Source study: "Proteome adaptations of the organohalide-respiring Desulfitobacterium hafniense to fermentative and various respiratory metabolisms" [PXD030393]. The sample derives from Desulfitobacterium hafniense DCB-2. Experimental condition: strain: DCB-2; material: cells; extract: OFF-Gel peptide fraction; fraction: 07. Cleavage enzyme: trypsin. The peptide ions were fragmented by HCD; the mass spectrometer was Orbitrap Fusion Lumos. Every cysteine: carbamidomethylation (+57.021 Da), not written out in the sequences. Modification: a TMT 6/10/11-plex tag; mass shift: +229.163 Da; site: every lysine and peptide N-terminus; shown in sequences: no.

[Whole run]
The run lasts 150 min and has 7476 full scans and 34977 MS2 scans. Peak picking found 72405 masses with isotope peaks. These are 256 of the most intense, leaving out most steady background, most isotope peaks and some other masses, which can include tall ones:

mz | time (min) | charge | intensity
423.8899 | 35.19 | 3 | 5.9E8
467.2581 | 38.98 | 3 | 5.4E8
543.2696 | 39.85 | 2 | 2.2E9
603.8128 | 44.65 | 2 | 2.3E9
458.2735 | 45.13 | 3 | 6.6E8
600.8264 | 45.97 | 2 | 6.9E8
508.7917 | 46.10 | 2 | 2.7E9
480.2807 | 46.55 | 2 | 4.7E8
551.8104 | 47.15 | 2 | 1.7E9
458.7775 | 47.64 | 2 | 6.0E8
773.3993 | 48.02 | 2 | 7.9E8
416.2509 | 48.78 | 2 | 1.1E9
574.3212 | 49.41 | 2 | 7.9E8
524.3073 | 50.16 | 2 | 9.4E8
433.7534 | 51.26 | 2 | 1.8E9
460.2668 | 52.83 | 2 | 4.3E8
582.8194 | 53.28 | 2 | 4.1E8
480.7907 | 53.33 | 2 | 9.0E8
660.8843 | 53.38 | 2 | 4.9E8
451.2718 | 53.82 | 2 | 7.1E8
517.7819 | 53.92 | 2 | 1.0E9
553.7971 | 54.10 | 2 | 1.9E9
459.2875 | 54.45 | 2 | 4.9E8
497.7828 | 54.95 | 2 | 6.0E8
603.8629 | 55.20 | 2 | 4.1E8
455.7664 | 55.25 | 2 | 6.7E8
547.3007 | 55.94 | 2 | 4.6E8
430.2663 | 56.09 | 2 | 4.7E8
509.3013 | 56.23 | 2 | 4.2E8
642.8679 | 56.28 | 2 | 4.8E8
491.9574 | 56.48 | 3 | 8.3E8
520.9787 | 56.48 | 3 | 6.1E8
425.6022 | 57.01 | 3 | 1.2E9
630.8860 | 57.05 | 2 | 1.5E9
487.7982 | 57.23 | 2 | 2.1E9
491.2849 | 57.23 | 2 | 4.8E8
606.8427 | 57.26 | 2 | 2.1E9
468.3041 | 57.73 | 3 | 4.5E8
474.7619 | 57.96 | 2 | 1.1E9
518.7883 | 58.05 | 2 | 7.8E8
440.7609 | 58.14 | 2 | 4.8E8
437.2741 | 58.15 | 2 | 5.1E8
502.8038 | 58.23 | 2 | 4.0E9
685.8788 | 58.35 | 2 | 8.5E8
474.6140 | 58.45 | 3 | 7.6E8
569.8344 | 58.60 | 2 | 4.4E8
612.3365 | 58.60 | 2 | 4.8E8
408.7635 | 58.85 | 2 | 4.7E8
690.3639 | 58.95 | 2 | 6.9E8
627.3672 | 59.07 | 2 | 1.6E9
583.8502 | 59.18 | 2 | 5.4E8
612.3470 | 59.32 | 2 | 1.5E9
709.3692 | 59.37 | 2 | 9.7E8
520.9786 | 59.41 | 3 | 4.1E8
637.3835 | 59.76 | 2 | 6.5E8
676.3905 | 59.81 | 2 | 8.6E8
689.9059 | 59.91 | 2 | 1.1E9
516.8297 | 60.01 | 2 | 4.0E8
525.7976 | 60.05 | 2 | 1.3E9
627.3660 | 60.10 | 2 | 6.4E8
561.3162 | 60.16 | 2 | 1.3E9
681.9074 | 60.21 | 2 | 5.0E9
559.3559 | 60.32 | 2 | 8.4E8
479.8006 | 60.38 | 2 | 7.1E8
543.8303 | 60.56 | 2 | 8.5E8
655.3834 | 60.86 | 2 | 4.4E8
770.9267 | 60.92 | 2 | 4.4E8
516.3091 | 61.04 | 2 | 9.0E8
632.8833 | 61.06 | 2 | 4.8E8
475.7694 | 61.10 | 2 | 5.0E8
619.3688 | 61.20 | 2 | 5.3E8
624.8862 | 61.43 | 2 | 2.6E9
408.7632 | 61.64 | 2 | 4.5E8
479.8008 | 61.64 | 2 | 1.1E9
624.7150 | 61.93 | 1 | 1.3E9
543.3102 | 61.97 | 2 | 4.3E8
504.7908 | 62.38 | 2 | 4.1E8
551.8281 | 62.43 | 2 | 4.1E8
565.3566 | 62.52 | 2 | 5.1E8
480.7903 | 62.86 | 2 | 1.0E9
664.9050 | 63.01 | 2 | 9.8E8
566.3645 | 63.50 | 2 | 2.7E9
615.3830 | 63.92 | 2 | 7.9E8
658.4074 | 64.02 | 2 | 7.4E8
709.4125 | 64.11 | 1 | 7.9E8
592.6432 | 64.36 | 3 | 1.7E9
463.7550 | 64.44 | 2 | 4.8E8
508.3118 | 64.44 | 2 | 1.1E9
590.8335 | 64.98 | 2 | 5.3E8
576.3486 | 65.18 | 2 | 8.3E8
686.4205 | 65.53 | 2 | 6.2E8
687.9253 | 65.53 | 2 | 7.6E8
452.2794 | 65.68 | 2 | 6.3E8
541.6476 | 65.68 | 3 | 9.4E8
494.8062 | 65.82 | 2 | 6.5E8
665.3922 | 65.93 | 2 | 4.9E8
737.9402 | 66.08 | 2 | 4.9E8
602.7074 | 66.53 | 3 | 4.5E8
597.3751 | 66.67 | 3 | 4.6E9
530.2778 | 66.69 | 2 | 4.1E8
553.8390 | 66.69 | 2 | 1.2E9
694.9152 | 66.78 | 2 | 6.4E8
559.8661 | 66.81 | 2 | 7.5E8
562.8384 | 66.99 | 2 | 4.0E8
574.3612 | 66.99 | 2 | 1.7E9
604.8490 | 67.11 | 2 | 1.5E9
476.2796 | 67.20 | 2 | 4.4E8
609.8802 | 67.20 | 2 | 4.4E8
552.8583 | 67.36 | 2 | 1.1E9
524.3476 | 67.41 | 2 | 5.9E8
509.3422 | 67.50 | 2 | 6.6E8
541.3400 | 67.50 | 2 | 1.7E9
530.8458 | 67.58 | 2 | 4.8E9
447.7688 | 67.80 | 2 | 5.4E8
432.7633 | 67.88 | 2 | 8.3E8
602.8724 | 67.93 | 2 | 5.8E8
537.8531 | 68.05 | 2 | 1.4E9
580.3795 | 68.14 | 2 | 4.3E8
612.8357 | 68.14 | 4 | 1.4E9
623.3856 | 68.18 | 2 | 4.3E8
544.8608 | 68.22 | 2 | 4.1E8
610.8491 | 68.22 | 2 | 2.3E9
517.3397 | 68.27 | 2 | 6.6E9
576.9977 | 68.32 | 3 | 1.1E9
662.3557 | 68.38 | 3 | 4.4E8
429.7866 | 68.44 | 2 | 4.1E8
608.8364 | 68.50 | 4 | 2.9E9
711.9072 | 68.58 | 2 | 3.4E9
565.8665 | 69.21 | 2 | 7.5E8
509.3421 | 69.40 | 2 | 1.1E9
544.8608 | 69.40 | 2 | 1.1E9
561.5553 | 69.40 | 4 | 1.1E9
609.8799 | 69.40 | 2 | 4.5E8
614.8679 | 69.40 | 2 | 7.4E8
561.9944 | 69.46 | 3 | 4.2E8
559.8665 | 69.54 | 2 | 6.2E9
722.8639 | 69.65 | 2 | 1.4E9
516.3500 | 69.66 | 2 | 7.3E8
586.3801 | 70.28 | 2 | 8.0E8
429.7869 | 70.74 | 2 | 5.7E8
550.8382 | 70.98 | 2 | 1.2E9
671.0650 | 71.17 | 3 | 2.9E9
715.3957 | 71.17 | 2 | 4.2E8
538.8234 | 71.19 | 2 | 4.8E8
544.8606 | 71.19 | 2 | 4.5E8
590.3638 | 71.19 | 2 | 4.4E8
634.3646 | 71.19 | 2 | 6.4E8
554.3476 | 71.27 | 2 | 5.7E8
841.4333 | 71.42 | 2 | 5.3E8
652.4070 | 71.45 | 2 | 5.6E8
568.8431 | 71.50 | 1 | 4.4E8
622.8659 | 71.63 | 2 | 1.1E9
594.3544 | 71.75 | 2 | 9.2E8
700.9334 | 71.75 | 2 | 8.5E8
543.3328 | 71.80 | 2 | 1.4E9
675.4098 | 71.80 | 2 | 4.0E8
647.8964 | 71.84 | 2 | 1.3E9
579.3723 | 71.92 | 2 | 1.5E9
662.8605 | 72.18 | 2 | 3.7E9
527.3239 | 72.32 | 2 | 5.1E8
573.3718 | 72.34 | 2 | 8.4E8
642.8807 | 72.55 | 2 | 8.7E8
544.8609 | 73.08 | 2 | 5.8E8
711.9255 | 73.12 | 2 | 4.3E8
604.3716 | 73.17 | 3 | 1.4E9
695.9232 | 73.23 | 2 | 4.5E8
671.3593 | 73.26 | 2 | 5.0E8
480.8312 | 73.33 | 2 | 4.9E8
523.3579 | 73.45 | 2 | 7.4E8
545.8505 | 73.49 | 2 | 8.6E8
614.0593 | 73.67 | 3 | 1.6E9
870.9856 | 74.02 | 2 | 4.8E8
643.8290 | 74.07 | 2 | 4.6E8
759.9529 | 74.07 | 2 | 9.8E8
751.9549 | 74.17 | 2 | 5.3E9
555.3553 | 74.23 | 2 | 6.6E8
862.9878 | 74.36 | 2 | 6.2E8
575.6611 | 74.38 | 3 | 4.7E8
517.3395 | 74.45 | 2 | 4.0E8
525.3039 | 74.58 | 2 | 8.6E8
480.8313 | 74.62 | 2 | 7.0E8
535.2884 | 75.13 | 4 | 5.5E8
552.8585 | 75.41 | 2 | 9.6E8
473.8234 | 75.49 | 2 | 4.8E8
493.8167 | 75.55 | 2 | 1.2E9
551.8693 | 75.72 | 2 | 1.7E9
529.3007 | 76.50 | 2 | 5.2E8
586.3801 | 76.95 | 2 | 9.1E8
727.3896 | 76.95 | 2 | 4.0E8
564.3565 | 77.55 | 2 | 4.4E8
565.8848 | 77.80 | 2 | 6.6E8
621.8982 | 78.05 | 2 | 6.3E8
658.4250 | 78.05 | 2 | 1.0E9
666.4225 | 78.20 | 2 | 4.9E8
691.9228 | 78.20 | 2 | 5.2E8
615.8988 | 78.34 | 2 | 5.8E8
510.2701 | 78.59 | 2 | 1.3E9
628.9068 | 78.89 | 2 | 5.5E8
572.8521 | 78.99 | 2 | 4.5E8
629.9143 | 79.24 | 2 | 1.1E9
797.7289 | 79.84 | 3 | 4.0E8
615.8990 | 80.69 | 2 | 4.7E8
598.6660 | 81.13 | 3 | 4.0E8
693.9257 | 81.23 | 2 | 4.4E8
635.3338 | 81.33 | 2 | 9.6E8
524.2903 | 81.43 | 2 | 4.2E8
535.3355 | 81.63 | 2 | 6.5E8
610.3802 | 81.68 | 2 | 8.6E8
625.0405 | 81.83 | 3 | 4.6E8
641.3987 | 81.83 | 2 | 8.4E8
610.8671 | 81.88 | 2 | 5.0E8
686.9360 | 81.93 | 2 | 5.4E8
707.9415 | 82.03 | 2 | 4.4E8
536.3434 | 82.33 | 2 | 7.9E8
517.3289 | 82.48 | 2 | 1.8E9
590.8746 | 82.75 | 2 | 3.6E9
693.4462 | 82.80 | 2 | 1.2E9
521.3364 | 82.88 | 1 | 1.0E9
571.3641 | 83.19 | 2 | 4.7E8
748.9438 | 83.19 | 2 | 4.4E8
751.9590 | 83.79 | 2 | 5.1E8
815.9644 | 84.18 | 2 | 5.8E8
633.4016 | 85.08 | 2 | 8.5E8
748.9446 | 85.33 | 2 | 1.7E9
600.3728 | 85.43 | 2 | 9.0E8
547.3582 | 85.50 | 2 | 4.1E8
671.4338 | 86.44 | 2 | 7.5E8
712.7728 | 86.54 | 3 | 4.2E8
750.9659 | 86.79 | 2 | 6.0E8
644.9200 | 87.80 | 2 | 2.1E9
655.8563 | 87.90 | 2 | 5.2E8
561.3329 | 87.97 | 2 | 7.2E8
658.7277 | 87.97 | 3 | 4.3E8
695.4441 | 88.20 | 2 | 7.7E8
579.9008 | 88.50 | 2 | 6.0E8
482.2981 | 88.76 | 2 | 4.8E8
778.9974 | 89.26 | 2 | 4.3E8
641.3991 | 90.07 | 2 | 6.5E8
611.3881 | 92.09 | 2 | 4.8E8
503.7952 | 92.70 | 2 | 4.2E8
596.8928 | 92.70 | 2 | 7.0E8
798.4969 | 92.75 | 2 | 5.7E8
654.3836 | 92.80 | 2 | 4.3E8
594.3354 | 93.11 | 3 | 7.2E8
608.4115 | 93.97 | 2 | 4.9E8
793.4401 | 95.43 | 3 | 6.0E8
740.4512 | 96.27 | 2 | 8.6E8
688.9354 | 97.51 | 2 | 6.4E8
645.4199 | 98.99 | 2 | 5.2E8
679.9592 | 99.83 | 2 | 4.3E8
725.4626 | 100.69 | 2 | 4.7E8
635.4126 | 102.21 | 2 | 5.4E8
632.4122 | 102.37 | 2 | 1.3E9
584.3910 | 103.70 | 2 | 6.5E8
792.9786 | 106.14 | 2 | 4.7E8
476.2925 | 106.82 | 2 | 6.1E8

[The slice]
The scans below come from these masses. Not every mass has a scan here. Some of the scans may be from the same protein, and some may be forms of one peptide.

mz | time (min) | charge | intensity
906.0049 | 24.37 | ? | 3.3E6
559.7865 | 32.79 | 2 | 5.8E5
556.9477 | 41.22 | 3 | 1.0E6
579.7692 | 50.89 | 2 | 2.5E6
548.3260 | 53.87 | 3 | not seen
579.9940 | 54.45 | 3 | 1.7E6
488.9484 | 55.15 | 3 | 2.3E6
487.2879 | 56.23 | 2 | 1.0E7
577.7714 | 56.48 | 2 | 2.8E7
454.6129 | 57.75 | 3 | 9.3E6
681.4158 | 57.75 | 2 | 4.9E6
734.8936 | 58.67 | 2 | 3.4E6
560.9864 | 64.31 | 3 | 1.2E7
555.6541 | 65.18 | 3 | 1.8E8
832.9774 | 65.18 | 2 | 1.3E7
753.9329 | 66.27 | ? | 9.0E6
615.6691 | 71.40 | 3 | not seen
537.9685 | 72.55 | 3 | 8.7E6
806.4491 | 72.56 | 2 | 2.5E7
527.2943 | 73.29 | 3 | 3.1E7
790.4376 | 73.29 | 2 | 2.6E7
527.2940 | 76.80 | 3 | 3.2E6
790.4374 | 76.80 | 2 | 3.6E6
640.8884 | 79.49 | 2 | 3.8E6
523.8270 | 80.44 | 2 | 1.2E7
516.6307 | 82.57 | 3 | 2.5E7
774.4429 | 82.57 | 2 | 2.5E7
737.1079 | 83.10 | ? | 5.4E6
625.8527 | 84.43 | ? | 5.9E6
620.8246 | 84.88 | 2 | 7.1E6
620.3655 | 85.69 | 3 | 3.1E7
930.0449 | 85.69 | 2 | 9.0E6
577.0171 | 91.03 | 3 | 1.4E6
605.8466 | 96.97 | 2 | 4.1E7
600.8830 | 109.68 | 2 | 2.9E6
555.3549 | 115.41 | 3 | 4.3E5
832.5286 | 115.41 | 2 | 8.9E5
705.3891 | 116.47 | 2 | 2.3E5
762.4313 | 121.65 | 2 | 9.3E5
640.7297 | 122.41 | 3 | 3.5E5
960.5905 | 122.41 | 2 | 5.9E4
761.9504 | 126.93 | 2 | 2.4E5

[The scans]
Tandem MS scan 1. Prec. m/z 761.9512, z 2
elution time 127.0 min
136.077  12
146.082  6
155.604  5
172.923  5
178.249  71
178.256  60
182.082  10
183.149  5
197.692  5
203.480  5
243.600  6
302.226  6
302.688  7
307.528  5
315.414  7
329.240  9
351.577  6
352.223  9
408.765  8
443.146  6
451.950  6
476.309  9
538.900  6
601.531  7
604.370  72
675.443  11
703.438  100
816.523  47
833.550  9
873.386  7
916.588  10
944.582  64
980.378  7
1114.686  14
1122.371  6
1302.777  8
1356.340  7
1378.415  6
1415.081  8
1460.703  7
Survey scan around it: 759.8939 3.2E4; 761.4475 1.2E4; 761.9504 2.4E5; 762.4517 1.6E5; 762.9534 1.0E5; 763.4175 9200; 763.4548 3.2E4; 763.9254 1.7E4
Best candidate: VFQVLQLGVAGY
ID confidence: very strong, 99%
Could also be: none close
Ions assigned:
136.077  imm. Y
182.082  y_1
329.240  b_1
476.309  b_2
604.370  b_3
675.443  a_4
703.438  b_4
816.523  b_5
916.588  a_6
944.582  b_6
1114.686  b_8

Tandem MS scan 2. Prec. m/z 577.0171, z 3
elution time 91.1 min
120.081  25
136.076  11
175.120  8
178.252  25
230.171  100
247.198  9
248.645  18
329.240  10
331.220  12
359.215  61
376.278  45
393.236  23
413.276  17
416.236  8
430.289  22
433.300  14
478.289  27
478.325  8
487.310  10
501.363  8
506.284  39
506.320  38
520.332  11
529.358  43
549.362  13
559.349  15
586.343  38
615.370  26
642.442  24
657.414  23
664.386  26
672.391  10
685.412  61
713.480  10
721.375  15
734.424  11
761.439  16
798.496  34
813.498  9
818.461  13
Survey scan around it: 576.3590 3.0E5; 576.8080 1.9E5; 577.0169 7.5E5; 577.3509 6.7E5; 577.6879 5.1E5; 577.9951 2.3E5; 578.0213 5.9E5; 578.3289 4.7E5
Best candidate: GEIGVILGPSGSGK
ID confidence: very strong, 98%
Could also be: none close
Ions assigned:
230.171  intact tag
376.278  y_1
416.236  b_2
433.300  y_2
520.332  y_3
586.343  b_4
657.414  a_5
664.386  y_5
685.412  b_5
761.439  y_6
798.496  b_6
818.461  y_7

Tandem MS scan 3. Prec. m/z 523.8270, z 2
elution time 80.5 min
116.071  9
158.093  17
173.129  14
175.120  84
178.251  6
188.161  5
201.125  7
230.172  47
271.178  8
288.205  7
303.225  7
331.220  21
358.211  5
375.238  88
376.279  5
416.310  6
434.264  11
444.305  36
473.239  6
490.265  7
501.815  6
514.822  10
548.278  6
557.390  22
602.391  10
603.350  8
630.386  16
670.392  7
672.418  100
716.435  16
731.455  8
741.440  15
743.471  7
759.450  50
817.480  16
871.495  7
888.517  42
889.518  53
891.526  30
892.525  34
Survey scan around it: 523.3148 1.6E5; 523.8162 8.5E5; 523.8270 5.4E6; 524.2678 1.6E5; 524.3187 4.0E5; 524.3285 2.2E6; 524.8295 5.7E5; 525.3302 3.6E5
Best candidate: TLIDSIR
ID confidence: very strong, 99%
Could also be: none close
Ions assigned:
158.093  y_1-NH3
173.129  SI-CO internal
175.120  y_1
201.125  SI internal
230.172  intact tag
271.178  y_2-NH3
288.205  y_2
303.225  a_1
331.220  b_1
358.211  y_3-NH3
375.238  y_3
416.310  a_2
444.305  b_2
473.239  y_4-NH3
490.265  y_4
514.822  prec-H2O++
557.390  b_3
603.350  y_5
672.418  b_4
716.435  y_6
731.455  a_5
741.440  b_5-H2O
759.450  b_5

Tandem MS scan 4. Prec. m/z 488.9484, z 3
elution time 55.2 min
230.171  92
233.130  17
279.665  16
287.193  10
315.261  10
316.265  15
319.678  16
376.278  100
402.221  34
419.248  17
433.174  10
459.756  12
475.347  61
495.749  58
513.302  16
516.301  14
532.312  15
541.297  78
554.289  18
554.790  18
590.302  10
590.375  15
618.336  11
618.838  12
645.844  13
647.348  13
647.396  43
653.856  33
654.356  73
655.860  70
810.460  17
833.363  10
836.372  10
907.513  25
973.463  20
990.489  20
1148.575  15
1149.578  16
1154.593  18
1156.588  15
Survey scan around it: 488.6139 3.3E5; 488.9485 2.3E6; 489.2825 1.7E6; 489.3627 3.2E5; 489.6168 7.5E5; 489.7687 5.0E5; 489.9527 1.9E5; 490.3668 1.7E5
Best candidate: GDRPYGDVK
ID confidence: very strong, 99%
Could also be: none close
Ions assigned:
230.171  intact tag
279.665  b_3++
287.193  b_1
319.678  b_4-NH3++
376.278  y_1
402.221  b_2
433.174  PYGD internal
475.347  y_2
495.749  b_7++
532.312  y_7++
541.297  b_3-NH3
590.375  y_3
647.396  y_4
810.460  y_5
907.513  y_6
973.463  b_7-NH3
990.489  b_7

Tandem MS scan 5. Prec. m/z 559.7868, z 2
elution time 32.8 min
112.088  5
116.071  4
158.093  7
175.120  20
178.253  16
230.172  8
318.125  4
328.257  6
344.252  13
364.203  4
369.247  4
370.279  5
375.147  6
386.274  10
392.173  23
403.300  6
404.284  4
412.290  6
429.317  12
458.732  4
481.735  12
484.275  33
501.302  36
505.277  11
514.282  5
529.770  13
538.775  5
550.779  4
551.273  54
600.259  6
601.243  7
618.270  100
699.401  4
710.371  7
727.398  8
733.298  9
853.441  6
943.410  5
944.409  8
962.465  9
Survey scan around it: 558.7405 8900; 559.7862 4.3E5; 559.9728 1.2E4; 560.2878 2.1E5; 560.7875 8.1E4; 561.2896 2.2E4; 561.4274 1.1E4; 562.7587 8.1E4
Best candidate: RDPEGCR
ID confidence: strong, 90%
Could also be: none close
Ions assigned:
112.088  imm. R-NH3
158.093  y_1-NH3
175.120  y_1
230.172  intact tag
318.125  y_2-NH3
364.203  b_4++
375.147  y_3-NH3
386.274  b_1
392.173  y_3
484.275  b_2-NH3
501.302  b_2
550.779  prec-H2O++
551.273  prec-NH3++
600.259  y_5-H2O
601.243  y_5-NH3
618.270  y_5
699.401  a_4
710.371  b_4-NH3
727.398  b_4
733.298  y_6

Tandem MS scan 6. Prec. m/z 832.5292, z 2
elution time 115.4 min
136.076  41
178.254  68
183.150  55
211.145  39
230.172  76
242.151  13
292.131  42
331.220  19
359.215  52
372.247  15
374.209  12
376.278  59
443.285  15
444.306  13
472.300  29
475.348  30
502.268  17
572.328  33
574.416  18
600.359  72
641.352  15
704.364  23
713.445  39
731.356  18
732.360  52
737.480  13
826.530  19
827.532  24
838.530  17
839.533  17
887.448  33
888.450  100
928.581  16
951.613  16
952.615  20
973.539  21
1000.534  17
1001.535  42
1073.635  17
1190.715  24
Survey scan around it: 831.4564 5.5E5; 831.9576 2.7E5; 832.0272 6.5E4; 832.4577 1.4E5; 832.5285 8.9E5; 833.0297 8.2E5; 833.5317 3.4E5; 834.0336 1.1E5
Best candidate: ELQILTYVVK
ID confidence: very strong, 99%
Could also be: none close
Ions assigned:
136.076  imm. Y
230.172  intact tag
331.220  a_1
359.215  b_1
376.278  y_1
444.306  a_2
472.300  b_2
475.348  y_2
574.416  y_3
600.359  b_3
713.445  b_4
737.480  y_4
826.530  b_5
838.530  y_5
839.533  y_5 isotope
951.613  y_6

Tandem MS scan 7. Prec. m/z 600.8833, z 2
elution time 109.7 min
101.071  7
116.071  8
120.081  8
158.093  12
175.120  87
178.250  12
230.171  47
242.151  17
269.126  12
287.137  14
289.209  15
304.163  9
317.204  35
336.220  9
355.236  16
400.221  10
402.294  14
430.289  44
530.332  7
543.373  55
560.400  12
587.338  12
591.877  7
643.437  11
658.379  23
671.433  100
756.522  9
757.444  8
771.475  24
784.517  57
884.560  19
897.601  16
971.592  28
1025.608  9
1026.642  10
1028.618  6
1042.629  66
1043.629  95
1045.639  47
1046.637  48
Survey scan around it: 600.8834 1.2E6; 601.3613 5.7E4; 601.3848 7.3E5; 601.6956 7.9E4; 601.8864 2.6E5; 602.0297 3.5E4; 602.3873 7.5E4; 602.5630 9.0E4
Best candidate: SILQLLER
ID confidence: very strong, 99%
Could also be: none close
Ions assigned:
101.071  imm. Q
158.093  y_1-NH3
175.120  y_1
230.171  intact tag
242.151  LQ internal
287.137  y_2-NH3
289.209  a_1
304.163  y_2
317.204  b_1
355.236  ILQ internal
400.221  y_3-NH3
402.294  a_2
430.289  b_2
530.332  y_4
543.373  b_3
591.877  prec-H2O++
643.437  a_4
671.433  b_4
756.522  a_5
771.475  y_6
784.517  b_5
884.560  y_7
897.601  b_6
1026.642  b_7

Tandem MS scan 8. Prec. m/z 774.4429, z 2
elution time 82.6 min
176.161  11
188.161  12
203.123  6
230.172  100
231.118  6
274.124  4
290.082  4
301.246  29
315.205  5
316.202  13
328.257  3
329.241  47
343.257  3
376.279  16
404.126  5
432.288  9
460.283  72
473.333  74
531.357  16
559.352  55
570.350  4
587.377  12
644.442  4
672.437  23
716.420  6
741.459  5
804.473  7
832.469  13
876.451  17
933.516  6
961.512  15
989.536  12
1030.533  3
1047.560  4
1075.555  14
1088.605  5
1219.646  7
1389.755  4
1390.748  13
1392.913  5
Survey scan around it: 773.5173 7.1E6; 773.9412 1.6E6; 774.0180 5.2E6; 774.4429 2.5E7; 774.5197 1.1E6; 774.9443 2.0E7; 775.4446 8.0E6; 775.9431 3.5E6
Best candidate: VMVICENPK
ID confidence: very strong, 99%
Could also be: none close
Ions assigned:
203.123  MV-CO internal
230.172  intact tag
231.118  MV internal
274.124  IC internal
290.082  CE internal
301.246  a_1
329.241  b_1
376.279  y_1
404.126  CEN internal
432.288  a_2
460.283  b_2
473.333  y_2
531.357  a_3
559.352  b_3
570.350  y_3-NH3
587.377  y_3
644.442  a_4
672.437  b_4
716.420  y_4
804.473  a_5
832.469  b_5
876.451  y_5
933.516  a_6
961.512  b_6
989.536  y_6
1047.560  a_7
1075.555  b_7
1088.605  y_7
1219.646  y_8

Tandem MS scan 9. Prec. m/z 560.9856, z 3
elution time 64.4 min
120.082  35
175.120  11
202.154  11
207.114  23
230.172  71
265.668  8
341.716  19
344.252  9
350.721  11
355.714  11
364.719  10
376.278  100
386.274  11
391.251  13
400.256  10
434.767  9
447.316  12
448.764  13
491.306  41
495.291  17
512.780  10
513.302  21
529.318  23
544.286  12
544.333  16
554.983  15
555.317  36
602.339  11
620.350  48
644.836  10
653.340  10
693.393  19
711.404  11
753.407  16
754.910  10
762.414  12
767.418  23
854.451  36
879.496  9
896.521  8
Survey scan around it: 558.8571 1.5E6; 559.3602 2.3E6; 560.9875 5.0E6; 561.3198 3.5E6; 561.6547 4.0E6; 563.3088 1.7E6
Best candidate: no peptide assigned

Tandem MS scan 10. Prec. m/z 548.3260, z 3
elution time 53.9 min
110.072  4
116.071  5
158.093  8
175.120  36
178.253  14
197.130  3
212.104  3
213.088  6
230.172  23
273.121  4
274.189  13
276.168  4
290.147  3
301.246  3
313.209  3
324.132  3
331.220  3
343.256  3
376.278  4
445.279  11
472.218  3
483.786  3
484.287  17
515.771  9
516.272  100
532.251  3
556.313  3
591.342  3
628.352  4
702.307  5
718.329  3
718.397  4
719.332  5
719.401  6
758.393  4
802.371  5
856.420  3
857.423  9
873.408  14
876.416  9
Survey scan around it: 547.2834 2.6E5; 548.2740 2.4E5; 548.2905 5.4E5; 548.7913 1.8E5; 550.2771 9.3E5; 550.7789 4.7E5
Best candidate: unknown

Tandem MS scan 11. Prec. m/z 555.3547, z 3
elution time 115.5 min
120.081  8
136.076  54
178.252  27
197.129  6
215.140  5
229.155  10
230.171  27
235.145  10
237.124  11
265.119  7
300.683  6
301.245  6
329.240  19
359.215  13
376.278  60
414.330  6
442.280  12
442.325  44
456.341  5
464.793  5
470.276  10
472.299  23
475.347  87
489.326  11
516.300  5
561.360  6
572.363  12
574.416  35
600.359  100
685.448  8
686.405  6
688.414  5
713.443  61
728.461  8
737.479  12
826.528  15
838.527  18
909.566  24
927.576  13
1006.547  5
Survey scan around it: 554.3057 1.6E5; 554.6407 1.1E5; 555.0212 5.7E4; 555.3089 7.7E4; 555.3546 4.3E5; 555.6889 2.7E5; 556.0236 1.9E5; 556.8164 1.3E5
The same neutral mass as scan 6, in a different charge state and at about the same time. Shared peaks include that scan's b_3, b_4, b_5, y_1, y_2, y_3, y_4 and y_5.
Best candidate: ELQILTYVVK
ID confidence: very strong, 99%
Could also be: none close
Ions assigned:
136.076  imm. Y
197.129  LT-H2O internal
215.140  LT internal
230.171  intact tag
237.124  TY-CO internal
265.119  TY internal
359.215  b_1
376.278  y_1
472.299  b_2
475.347  y_2
572.363  a_3
574.416  y_3
600.359  b_3
685.448  a_4
713.443  b_4
737.479  y_4
826.528  b_5
838.527  y_5
909.566  b_6-H2O
927.576  b_6

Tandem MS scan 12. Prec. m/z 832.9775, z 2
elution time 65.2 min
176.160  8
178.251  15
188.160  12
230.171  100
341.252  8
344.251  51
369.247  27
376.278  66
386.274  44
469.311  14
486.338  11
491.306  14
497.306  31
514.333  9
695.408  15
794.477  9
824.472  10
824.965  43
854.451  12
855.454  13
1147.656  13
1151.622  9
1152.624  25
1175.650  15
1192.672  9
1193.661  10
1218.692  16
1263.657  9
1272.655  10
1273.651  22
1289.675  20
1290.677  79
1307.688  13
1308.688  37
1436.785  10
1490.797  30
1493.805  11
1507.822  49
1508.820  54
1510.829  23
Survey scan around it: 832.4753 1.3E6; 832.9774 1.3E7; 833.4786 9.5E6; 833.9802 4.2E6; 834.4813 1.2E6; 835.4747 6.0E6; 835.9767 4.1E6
Best candidate: RQPTVSFEDK
ID confidence: very strong, 99%
Could also be: none close
Ions assigned:
230.171  intact tag
376.278  y_1
386.274  b_1
486.338  a_2
491.306  y_2
497.306  b_2-NH3
514.333  b_2
695.408  b_4-NH3
794.477  b_5-NH3
824.472  prec-NH3++
854.451  y_5
855.454  y_5 isotope
1151.622  y_8
1272.655  b_9-NH3
1289.675  b_9

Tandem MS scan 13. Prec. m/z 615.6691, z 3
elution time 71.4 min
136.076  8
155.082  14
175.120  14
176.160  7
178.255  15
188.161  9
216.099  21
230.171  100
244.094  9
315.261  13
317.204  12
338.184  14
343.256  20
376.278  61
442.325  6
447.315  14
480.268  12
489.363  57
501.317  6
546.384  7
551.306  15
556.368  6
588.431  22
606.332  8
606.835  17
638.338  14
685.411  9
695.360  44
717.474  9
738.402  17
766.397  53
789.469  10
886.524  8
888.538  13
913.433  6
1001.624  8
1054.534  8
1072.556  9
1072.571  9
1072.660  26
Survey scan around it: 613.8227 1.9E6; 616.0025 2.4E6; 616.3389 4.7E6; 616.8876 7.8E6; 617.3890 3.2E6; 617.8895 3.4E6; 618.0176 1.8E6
Best candidate: SYASGAM(+15.99)TNEVLK
ID confidence: very strong, 99%
Could also be: none close
Ions assigned:
136.076  imm. Y
216.099  TN internal
230.171  intact tag
244.094  NE internal
317.204  b_1
376.278  y_1
480.268  b_2
489.363  y_2
551.306  b_3
588.431  y_3
638.338  b_4
695.360  b_5
717.474  y_4
738.402  a_6
766.397  b_6
913.433  b_7

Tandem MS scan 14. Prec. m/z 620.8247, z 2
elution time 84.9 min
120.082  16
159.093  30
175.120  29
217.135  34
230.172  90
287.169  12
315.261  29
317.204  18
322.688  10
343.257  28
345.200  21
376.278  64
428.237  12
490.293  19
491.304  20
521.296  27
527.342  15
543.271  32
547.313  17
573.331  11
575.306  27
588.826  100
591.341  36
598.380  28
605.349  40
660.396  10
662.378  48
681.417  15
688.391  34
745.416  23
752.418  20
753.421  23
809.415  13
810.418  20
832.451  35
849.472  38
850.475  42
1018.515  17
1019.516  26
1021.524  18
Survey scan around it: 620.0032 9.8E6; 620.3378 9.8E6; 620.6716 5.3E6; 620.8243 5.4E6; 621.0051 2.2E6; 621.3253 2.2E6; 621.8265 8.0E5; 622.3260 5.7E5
Best candidate: DM(+15.99)FLWQR
ID confidence: strong, 90%
Could also be: none close
Ions assigned:
120.082  imm. F
159.093  imm. W
175.120  y_1
230.172  intact tag
317.204  a_1
345.200  b_1
428.237  b_2-CH4SO
575.306  b_3-CH4SO
588.826  prec-CH4SO++
688.391  b_4-CH4SO
832.451  y_6-CH4SO
Likely also present: IM(+15.99)TAM(+15.99)VTPFNDK (3+, m/z 620.00): y_1 376.278, b_2 490.293, y_2 491.304, b_3 591.341, y_3 605.349, b_4 662.378, y_4 752.418, b_5 809.415, y_5 849.472

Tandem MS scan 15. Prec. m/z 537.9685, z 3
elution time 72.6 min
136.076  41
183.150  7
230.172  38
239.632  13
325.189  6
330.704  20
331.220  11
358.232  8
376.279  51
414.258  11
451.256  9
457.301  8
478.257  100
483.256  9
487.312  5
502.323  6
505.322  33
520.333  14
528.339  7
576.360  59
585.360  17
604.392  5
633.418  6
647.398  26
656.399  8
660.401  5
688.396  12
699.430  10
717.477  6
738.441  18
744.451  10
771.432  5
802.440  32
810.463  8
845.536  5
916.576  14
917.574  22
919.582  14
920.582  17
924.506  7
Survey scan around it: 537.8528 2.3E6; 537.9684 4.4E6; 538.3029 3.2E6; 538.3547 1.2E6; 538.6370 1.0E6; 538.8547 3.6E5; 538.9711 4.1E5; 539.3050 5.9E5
Best candidate: TM(+15.99)PLNYAAEK
ID confidence: very strong, 99%
Could also be: none close
Ions assigned:
136.076  imm. Y
230.172  intact tag
325.189  PLN internal
331.220  b_1
376.279  y_1
414.258  b_2-CH4SO
478.257  b_2
487.312  y_2-H2O
505.322  y_2
576.360  y_3
647.398  y_4
660.401  a_4
688.396  b_4
738.441  b_5-CH4SO
802.440  b_5
810.463  y_5
924.506  y_6

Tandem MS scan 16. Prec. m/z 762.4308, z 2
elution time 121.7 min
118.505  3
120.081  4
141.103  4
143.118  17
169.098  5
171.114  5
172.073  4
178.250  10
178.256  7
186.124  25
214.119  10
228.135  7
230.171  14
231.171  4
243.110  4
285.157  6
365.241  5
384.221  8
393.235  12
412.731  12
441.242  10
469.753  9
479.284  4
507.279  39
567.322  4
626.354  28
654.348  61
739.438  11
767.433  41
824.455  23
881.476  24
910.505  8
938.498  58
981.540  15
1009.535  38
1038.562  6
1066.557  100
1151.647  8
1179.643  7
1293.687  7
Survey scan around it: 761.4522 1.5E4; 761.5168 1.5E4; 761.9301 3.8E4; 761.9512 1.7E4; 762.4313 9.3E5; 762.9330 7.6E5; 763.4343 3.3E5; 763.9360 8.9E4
Best candidate: REQGISFM(+15.99)VVI
ID confidence: very weak, 30%
Could also be: none close
Ions assigned:
120.081  imm. F
230.171  intact tag
231.171  y_2
824.455  y_7
881.476  y_8
1009.535  y_9
1293.687  b_9

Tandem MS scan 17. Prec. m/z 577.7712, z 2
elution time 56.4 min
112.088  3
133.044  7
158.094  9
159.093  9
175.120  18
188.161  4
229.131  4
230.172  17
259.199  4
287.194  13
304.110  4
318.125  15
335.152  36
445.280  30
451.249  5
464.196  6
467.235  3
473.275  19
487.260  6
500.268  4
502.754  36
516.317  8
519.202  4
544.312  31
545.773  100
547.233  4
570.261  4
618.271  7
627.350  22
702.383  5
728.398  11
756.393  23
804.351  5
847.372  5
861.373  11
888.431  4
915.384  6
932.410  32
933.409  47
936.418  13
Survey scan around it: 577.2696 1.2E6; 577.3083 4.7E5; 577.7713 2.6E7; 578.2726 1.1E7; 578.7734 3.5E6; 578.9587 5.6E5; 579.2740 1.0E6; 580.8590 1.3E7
Best candidate: GWAM(+15.99)ECR
ID confidence: very strong, 99%
Could also be: none close
Ions assigned:
112.088  imm. R-NH3
133.044  imm. C(cam)
158.094  y_1-NH3
159.093  imm. W
175.120  y_1
230.172  intact tag
259.199  a_1
287.194  b_1
318.125  y_2-NH3
335.152  y_2
445.280  a_2
464.196  y_3
473.275  b_2
516.317  a_3
544.312  b_3
545.773  prec-CH4SO++
547.233  y_4-CH4SO
618.271  y_5-CH4SO
627.350  b_4-CH4SO
756.393  b_5-CH4SO
804.351  y_6-CH4SO

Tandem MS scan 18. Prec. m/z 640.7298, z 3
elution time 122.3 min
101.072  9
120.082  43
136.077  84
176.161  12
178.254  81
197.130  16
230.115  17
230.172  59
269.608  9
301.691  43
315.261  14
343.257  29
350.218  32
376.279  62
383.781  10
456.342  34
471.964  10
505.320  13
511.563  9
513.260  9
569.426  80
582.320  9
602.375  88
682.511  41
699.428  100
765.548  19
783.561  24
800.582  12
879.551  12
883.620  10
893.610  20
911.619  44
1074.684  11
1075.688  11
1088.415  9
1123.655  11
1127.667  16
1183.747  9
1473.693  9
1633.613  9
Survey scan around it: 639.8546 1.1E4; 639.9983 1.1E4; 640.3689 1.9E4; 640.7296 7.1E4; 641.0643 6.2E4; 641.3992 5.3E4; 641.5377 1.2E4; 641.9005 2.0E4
Best candidate: ILLLTQYFPPEK
ID confidence: very strong, 99%
Could also be: none close
Ions assigned:
101.072  imm. Q
120.082  imm. F
136.077  imm. Y
230.115  TQ internal
230.172  intact tag
301.691  y_3++
315.261  a_1
343.257  b_1
350.218  y_4++
376.279  y_1
456.342  b_2
505.320  y_2
569.426  b_3
602.375  y_3
682.511  b_4
699.428  y_4
765.548  b_5-H2O
783.561  b_5
883.620  a_6
893.610  b_6-H2O
911.619  b_6
1074.684  b_7
1075.688  b_7 isotope

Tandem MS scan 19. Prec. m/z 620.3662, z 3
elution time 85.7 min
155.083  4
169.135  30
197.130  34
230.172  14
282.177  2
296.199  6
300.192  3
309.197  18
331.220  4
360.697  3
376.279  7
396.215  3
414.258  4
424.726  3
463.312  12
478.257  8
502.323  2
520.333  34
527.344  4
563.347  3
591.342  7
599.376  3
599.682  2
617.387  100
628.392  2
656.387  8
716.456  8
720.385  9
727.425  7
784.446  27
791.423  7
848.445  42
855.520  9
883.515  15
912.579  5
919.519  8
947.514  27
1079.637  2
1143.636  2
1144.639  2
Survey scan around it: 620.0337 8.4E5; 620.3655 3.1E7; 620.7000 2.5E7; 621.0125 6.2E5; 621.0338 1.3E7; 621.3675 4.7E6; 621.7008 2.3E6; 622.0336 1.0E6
Best candidate: TM(+15.99)IEAGVPVVPGSK
ID confidence: very strong, 99%
Could also be: none close
Ions assigned:
155.083  PG internal
169.135  VP-CO internal
197.130  VP internal
230.172  intact tag
296.199  VPV internal
300.192  y_4-H2O++
309.197  y_4++
331.220  b_1
376.279  y_1
414.258  b_2-CH4SO
463.312  y_2
478.257  b_2
502.323  y_3-H2O
520.333  y_3
527.344  b_3-CH4SO
563.347  a_3
591.342  b_3
599.376  y_4-H2O
617.387  y_4
656.387  b_4-CH4SO
716.456  y_5
720.385  b_4
727.425  b_5-CH4SO
784.446  b_6-CH4SO
791.423  b_5
848.445  b_6
883.515  b_7-CH4SO
912.579  y_7
919.519  a_7
947.514  b_7
1079.637  b_9-CH4SO
1143.636  b_9
1144.639  b_9 isotope

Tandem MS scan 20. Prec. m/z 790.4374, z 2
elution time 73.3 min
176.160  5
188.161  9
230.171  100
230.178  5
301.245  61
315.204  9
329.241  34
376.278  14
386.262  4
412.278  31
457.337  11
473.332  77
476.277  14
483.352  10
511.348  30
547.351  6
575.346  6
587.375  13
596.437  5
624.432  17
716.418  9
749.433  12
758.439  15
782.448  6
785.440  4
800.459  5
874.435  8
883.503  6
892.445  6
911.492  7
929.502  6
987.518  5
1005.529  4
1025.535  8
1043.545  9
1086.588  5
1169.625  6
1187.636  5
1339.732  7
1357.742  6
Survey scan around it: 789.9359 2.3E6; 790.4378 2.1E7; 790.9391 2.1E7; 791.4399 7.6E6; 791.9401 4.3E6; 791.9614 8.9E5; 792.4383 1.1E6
Relative to scan 8, this peptide measures about 31.99 Da heavier. Shared peaks include that scan's b_1, y_1, y_2, y_3 and y_4.
Best candidate: VM(+31.99)VICENPK
ID confidence: strong, 90%
Could also be: none close
Ions assigned:
230.171  intact tag
301.245  a_1
329.241  b_1
376.278  y_1
473.332  y_2
587.375  y_3
716.418  y_4

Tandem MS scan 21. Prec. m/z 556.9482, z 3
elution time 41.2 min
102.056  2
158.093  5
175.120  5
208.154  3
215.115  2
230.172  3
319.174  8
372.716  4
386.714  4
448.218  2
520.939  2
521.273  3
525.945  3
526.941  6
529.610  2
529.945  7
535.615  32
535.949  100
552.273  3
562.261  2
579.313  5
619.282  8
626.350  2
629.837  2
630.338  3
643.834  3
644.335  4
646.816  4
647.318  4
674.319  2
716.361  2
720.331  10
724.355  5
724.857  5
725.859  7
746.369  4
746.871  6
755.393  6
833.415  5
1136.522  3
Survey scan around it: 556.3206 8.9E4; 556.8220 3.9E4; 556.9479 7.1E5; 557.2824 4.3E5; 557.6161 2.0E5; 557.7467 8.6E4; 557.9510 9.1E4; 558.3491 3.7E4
Best candidate: unassigned

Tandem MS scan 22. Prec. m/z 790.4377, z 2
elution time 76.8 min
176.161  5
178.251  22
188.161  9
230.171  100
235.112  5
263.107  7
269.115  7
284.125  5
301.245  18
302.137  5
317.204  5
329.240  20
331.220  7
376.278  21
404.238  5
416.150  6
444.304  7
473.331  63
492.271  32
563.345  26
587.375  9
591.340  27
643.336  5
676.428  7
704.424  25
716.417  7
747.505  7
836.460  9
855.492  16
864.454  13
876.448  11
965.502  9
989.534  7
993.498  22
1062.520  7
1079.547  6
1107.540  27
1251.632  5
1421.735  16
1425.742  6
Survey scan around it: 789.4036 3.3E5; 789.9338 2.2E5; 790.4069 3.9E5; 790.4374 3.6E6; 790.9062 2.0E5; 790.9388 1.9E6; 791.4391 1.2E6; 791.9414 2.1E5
Same precursor as scan 20, but 4 min later. The peaks in common include that scan's b_1, y_1, y_2, y_3 and y_4.
Best candidate: VM(+31.99)VICENPK
ID confidence: strong, 90%
Could also be: none close
Ions assigned:
230.171  intact tag
235.112  M(+31.99)V-CO internal
263.107  M(+31.99)V internal
301.245  a_1
329.240  b_1
376.278  y_1
473.331  y_2
492.271  b_2
563.345  a_3
587.375  y_3
591.340  b_3
676.428  a_4
704.424  b_4
716.417  y_4
836.460  a_5
864.454  b_5
876.448  y_5
965.502  a_6
989.534  y_6
993.498  b_6
1079.547  a_7
1107.540  b_7
1251.632  y_8

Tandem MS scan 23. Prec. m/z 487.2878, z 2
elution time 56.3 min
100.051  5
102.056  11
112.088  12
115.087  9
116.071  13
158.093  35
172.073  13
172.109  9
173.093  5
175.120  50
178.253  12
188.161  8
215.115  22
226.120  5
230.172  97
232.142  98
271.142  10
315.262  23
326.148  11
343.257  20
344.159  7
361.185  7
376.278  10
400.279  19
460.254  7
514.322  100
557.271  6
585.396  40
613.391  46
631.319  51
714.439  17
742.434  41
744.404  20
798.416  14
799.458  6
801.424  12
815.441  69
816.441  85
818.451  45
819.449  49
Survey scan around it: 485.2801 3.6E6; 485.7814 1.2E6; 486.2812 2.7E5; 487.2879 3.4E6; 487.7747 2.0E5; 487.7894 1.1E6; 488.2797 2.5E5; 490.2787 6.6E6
Best candidate: GLNVEGR
ID confidence: strong, 90%
Could also be: LGNVEGR, very weak, 10%
Ions assigned (best match):
102.056  imm. E
112.088  imm. R-NH3
158.093  y_1-NH3
175.120  y_1
215.115  y_2-NH3
230.172  intact tag
232.142  y_2
344.159  y_3-NH3
361.185  y_3
400.279  b_2
460.254  y_4
514.322  b_3
557.271  y_5-NH3
585.396  a_4
613.391  b_4
714.439  a_5
742.434  b_5
799.458  b_6

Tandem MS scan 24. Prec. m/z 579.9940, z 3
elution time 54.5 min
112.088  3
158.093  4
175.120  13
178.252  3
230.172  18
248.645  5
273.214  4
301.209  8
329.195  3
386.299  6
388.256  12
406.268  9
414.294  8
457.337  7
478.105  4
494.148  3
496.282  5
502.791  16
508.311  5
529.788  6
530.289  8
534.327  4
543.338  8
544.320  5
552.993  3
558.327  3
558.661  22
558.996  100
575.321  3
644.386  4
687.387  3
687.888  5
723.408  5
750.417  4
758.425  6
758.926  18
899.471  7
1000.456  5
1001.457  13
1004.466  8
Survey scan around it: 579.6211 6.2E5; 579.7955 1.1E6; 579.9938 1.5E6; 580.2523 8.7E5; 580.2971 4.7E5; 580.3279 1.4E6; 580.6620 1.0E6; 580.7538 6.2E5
Best candidate: AIETM(+15.99)GDKATAR
ID confidence: very strong, 99%
Could also be: none close
Ions assigned:
112.088  imm. R-NH3
158.093  y_1-NH3
175.120  y_1
230.172  intact tag
273.214  a_1
301.209  b_1
329.195  y_3-H2O
386.299  a_2
388.256  y_5++
414.294  b_2
543.338  b_3
558.661  prec-CH4SO+++
644.386  b_4
687.387  b_9-H2O++
687.888  b_9-H2O++ isotope
899.471  b_7-CH4SO

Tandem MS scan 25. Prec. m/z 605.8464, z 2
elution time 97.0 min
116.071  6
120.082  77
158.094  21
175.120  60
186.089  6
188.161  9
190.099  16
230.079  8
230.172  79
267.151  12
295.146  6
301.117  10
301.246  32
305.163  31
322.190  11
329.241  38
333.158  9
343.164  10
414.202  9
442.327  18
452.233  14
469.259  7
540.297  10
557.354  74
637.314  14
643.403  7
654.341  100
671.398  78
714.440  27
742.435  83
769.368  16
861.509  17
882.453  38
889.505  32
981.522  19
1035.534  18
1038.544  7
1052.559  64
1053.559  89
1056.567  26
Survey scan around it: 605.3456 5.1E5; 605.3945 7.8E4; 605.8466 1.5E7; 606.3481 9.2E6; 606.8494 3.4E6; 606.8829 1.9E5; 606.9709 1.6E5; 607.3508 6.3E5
Best candidate: VLDNAFFR
ID confidence: very strong, 99%
Could also be: none close
Ions assigned:
120.082  imm. F
158.094  y_1-NH3
175.120  y_1
186.089  NA internal
230.079  DN internal
230.172  intact tag
267.151  FF-CO internal
295.146  FF internal
301.117  DNA internal
301.246  a_1
305.163  y_2-NH3
322.190  y_2
329.241  b_1
333.158  NAF internal
343.164  LDN internal
414.202  LDNA internal
442.327  b_2
452.233  y_3-NH3
469.259  y_3
540.297  y_4
557.354  b_3
637.314  y_5-NH3
643.403  a_4
654.341  y_5
671.398  b_4
714.440  a_5
742.435  b_5
769.368  y_6
861.509  a_6
882.453  y_7
889.505  b_6

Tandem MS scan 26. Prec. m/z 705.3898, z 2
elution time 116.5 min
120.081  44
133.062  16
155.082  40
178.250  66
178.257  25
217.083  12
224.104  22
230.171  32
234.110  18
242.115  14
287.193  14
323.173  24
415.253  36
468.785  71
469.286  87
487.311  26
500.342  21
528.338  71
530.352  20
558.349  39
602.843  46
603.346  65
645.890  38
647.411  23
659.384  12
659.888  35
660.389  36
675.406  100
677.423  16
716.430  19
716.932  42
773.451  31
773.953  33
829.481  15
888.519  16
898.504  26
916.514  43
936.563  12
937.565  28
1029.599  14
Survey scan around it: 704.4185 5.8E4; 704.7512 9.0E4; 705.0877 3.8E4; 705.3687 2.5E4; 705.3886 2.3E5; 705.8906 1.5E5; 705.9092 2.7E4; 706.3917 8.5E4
Best candidate: GQIFPGSLFTN
ID confidence: very strong, 99%
Could also be: none close
Ions assigned:
120.081  imm. F
133.062  y_1
217.083  y_2-NH3
224.104  PGS-H2O internal
230.171  intact tag
234.110  y_2
242.115  PGS internal
287.193  b_1
415.253  b_2
500.342  a_3
528.338  b_3
647.411  a_4
675.406  b_4
829.481  b_6
888.519  a_7
898.504  b_7-H2O
916.514  b_7
1029.599  b_8

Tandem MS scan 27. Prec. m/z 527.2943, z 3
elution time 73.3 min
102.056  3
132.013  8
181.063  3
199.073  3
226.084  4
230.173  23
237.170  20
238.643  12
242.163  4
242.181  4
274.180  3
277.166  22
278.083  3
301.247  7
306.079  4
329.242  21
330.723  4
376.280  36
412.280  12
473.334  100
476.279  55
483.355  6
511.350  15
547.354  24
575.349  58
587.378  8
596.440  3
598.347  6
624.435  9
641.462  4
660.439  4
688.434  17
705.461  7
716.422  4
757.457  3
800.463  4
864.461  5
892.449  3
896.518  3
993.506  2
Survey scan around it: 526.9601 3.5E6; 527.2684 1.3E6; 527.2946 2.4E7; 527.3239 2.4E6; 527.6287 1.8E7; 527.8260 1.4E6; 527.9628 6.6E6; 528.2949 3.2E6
The same neutral mass as scan 22, at another charge, but 4 min earlier. Recurring here: scan 22's b_1, b_5, b_6, y_1, y_2, y_3 and y_4.
Best candidate: VM(+31.99)VICENPK
ID confidence: strong, 90%
Could also be: none close
Ions assigned:
102.056  imm. E
230.173  intact tag
237.170  y_2++
301.247  a_1
329.242  b_1
376.280  y_1
473.334  y_2
587.378  y_3
716.422  y_4
864.461  b_5
993.506  b_6

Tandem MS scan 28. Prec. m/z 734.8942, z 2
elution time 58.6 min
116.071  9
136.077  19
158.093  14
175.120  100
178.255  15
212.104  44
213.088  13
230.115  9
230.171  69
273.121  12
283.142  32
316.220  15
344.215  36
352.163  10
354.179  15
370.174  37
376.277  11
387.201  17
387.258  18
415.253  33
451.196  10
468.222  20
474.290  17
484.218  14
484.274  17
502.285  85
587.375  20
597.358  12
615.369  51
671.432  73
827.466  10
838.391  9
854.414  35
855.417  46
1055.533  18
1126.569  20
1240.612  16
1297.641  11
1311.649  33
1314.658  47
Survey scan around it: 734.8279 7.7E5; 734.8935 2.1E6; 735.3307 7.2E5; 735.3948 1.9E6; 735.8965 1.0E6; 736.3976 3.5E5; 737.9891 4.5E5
Best candidate: NASIPNAANPDR
ID confidence: very strong, 99%
Could also be: none close
Ions assigned:
158.093  y_1-NH3
175.120  y_1
212.104  PN internal
213.088  PD internal
230.171  intact tag
273.121  y_2-NH3
283.142  PNA internal
316.220  a_1
344.215  b_1
354.179  PNAA internal
370.174  y_3-NH3
387.201  y_3
387.258  a_2
415.253  b_2
468.222  PNAAN internal
474.290  a_3
484.218  y_4-NH3
484.274  b_3-H2O
502.285  b_3
587.375  a_4
597.358  b_4-H2O
615.369  b_4
854.414  y_8

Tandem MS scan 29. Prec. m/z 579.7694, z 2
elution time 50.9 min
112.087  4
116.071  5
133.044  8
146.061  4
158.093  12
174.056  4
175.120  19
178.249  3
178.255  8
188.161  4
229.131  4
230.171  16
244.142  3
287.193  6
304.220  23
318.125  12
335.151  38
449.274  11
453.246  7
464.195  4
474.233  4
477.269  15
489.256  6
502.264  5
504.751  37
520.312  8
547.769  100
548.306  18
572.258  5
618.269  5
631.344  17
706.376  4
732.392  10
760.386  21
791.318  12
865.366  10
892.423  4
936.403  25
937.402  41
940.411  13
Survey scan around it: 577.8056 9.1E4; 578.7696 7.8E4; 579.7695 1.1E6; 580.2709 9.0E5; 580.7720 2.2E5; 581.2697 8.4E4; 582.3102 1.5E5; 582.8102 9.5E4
Relative to scan 17, the neutral mass is about 4.00 Da heavier. Recurring here: scan 17's b_1, y_1, y_2 and y_3. Moved by the same mass: that scan's b_2 to 477.269, b_3 to 548.306.
Best candidate: GW(+3.99)AM(+15.99)ECR
ID confidence: strong, 90%
Could also be: none close
Ions assigned:
112.087  imm. R-NH3
133.044  imm. C(cam)
158.093  y_1-NH3
175.120  y_1
230.171  intact tag
287.193  b_1
318.125  y_2-NH3
335.151  y_2
449.274  a_2
464.195  y_3
477.269  b_2
520.312  a_3
547.769  prec-CH4SO++
548.306  b_3
618.269  y_5-CH4SO
631.344  b_4-CH4SO
760.386  b_5-CH4SO

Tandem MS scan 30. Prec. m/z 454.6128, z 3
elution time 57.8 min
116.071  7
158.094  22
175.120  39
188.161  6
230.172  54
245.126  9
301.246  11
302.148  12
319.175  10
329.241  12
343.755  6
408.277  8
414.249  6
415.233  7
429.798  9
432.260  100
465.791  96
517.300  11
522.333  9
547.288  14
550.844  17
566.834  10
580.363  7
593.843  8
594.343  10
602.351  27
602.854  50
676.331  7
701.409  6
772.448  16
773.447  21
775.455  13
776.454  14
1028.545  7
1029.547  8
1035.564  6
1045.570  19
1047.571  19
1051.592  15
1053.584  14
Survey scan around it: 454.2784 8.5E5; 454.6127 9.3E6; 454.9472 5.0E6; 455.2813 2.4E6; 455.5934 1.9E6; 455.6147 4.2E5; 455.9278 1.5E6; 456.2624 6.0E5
Best candidate: VKEDLGSR
ID confidence: very strong, 99%
Could also be: none close
Ions assigned:
158.094  y_1-NH3
175.120  y_1
230.172  intact tag
245.126  y_2-NH3
301.246  a_1
302.148  y_3-NH3
319.175  y_3
329.241  b_1
343.755  b_2++
408.277  b_3++
414.249  y_4-H2O
415.233  y_4-NH3
432.260  y_4
465.791  b_4++
517.300  y_7++
522.333  b_5++
547.288  y_5
550.844  b_6++
676.331  y_6

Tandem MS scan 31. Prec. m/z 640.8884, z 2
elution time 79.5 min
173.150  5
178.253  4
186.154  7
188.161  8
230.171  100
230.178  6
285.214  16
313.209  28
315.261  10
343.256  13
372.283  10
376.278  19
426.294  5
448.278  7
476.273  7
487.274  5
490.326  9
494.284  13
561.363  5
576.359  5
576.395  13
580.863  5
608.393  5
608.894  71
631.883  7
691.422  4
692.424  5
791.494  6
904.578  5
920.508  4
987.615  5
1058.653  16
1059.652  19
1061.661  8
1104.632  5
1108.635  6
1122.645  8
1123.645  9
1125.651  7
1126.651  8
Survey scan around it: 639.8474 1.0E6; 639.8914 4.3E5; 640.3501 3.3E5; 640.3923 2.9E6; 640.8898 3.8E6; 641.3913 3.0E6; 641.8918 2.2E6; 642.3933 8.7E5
Best candidate: EQAFSLK
ID confidence: strong, 90%
Could also be: none close
Ions assigned:
230.171  intact tag
376.278  y_1
487.274  b_2
576.395  y_3
631.883  prec-H2O++

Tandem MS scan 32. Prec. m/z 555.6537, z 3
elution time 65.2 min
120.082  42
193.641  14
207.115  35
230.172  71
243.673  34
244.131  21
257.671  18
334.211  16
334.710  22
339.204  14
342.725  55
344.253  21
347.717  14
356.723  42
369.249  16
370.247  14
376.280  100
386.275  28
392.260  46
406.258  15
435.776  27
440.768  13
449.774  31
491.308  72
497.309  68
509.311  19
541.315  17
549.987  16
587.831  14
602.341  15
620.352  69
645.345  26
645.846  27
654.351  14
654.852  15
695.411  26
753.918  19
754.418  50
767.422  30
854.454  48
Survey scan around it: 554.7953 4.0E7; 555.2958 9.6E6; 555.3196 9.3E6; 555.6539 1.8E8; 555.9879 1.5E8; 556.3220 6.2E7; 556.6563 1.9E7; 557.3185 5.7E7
The same neutral mass as scan 12, at another charge and at about the same time. Recurring here: scan 12's b_1, y_1, y_2 and y_5.
Best candidate: RQPTVSFEDK
ID confidence: very strong, 99%
Could also be: none close
Ions assigned:
120.082  imm. F
193.641  b_1++
230.172  intact tag
257.671  b_2++
347.717  b_4-H2O++
356.723  b_4++
376.280  y_1
386.275  b_1
406.258  b_5++
440.768  b_6-H2O++
449.774  b_6++
491.308  y_2
497.309  b_2-NH3
587.831  b_8++
602.341  y_3-H2O
620.352  y_3
645.345  b_9++
645.846  b_9++ isotope
695.411  b_4-NH3
767.422  y_4
854.454  y_5

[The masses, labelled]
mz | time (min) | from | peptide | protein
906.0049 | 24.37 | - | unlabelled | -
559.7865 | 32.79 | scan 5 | RDPEGCR | Glycosyl transferase group 1 (B8FWK2)
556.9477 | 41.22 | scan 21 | unlabelled | -
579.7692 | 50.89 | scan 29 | GW(+3.99)AM(+15.99)ECR | Biotin carboxylase (B8FQ64)
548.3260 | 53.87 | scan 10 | unlabelled | -
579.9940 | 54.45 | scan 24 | AIETM(+15.99)GDKATAR | Biotin carboxylase (B8FQ64)
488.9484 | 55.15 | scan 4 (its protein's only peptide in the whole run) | GDRPYGDVK | amj (rests on one peptide)
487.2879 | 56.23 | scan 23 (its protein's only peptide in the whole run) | GLNVEGR | Glutamate synthase, NADH/NADPH, small subunit (B8FYC3) (rests on one peptide)
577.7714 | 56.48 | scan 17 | GWAM(+15.99)ECR | Biotin carboxylase (B8FQ64)
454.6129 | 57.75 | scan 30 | VKEDLGSR | nadA
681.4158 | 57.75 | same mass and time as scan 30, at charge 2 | VKEDLGSR | nadA
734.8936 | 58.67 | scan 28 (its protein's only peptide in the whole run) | NASIPNAANPDR | Uncharacterized protein (B8FVS8) (rests on one peptide)
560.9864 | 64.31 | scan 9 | unlabelled | -
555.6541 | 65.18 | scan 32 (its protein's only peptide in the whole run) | RQPTVSFEDK | RNA binding S1 domain protein (B8FZC7) (rests on one peptide)
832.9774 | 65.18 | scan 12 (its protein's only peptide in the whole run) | RQPTVSFEDK | RNA binding S1 domain protein (B8FZC7) (rests on one peptide)
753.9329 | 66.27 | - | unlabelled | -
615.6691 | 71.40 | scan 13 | SYASGAM(+15.99)TNEVLK | ABC transporter related (B8FPS5)
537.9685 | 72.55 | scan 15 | TM(+15.99)PLNYAAEK | Putative formate dehydrogenase formation protein FdhE (B8FUK3)
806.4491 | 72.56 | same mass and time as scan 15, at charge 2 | TM(+15.99)PLNYAAEK | Putative formate dehydrogenase formation protein FdhE (B8FUK3)
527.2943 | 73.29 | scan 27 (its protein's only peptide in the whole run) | VM(+31.99)VICENPK | rpmJ (rests on one peptide)
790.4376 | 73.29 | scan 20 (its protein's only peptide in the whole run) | VM(+31.99)VICENPK | rpmJ (rests on one peptide)
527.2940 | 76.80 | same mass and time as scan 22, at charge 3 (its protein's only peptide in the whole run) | VM(+31.99)VICENPK | rpmJ (rests on one peptide)
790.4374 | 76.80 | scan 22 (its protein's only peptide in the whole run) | VM(+31.99)VICENPK | rpmJ (rests on one peptide)
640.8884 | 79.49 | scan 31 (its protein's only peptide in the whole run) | EQAFSLK | Alpha-ribazole phosphatase (B8G099) (rests on one peptide)
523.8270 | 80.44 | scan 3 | TLIDSIR | Stage 0 sporulation protein A homolog (B8FX94)
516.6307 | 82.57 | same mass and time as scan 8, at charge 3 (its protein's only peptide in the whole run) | VMVICENPK | rpmJ (rests on one peptide)
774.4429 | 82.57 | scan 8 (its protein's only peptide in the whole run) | VMVICENPK | rpmJ (rests on one peptide)
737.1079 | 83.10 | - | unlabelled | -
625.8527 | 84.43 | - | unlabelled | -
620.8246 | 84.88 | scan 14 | DM(+15.99)FLWQR | nadA
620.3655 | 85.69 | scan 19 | TM(+15.99)IEAGVPVVPGSK | Biotin carboxylase (B8FQ64)
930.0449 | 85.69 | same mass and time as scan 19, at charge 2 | TM(+15.99)IEAGVPVVPGSK | Biotin carboxylase (B8FQ64)
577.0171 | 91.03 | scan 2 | GEIGVILGPSGSGK | ABC transporter related (B8FPS5)
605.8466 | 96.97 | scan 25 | VLDNAFFR | Biotin carboxylase (B8FQ64)
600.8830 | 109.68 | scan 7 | SILQLLER | ABC transporter related (B8FPS5)
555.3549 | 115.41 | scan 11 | ELQILTYVVK | Stage 0 sporulation protein A homolog (B8FX94)
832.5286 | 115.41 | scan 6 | ELQILTYVVK | Stage 0 sporulation protein A homolog (B8FX94)
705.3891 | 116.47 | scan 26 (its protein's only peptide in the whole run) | GQIFPGSLFTN | Metallophosphoesterase (B8G2P4) (rests on one peptide)
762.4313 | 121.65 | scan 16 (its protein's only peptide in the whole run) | REQGISFM(+15.99)VVI (only a guess) | histidine kinase (B8FT99), if the peptide is right (rests on one peptide)
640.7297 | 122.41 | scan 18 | ILLLTQYFPPEK | Glycosyl transferase group 1 (B8FWK2)
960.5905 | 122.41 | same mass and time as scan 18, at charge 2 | ILLLTQYFPPEK | Glycosyl transferase group 1 (B8FWK2)
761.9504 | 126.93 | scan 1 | VFQVLQLGVAGY | Stage 0 sporulation protein A homolog (B8FX94)

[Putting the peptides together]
- Scans 1, 3, 6 and 11: 3 peptides of Stage 0 sporulation protein A homolog (Dhaf_2789, B8FX94). These scans cover residues 90-101, 110-116 and 153-162 of its 212 residues.
- Scans 2, 7 and 13: 3 peptides of ABC transporter related (Dhaf_1693, B8FPS5). These scans cover residues 11-23, 32-45 and 175-182 of its 232 residues.
- Scans 5 and 18: 2 peptides of Glycosyl transferase group 1 (Dhaf_4499, B8FWK2). These scans cover residues 3-14 and 368-374 of its 408 residues.
- Scans 14 and 30: 2 peptides of Quinolinate synthase (nadA, B8FY93). These scans cover residues 27-34 and 194-200 of its 360 residues.
- Scans 17, 19, 24, 25 and 29: 4 peptides of Biotin carboxylase (Dhaf_3507, B8FQ64). These scans cover residues 109-120, 122-135, 332-338 and 425-432 of its 448 residues.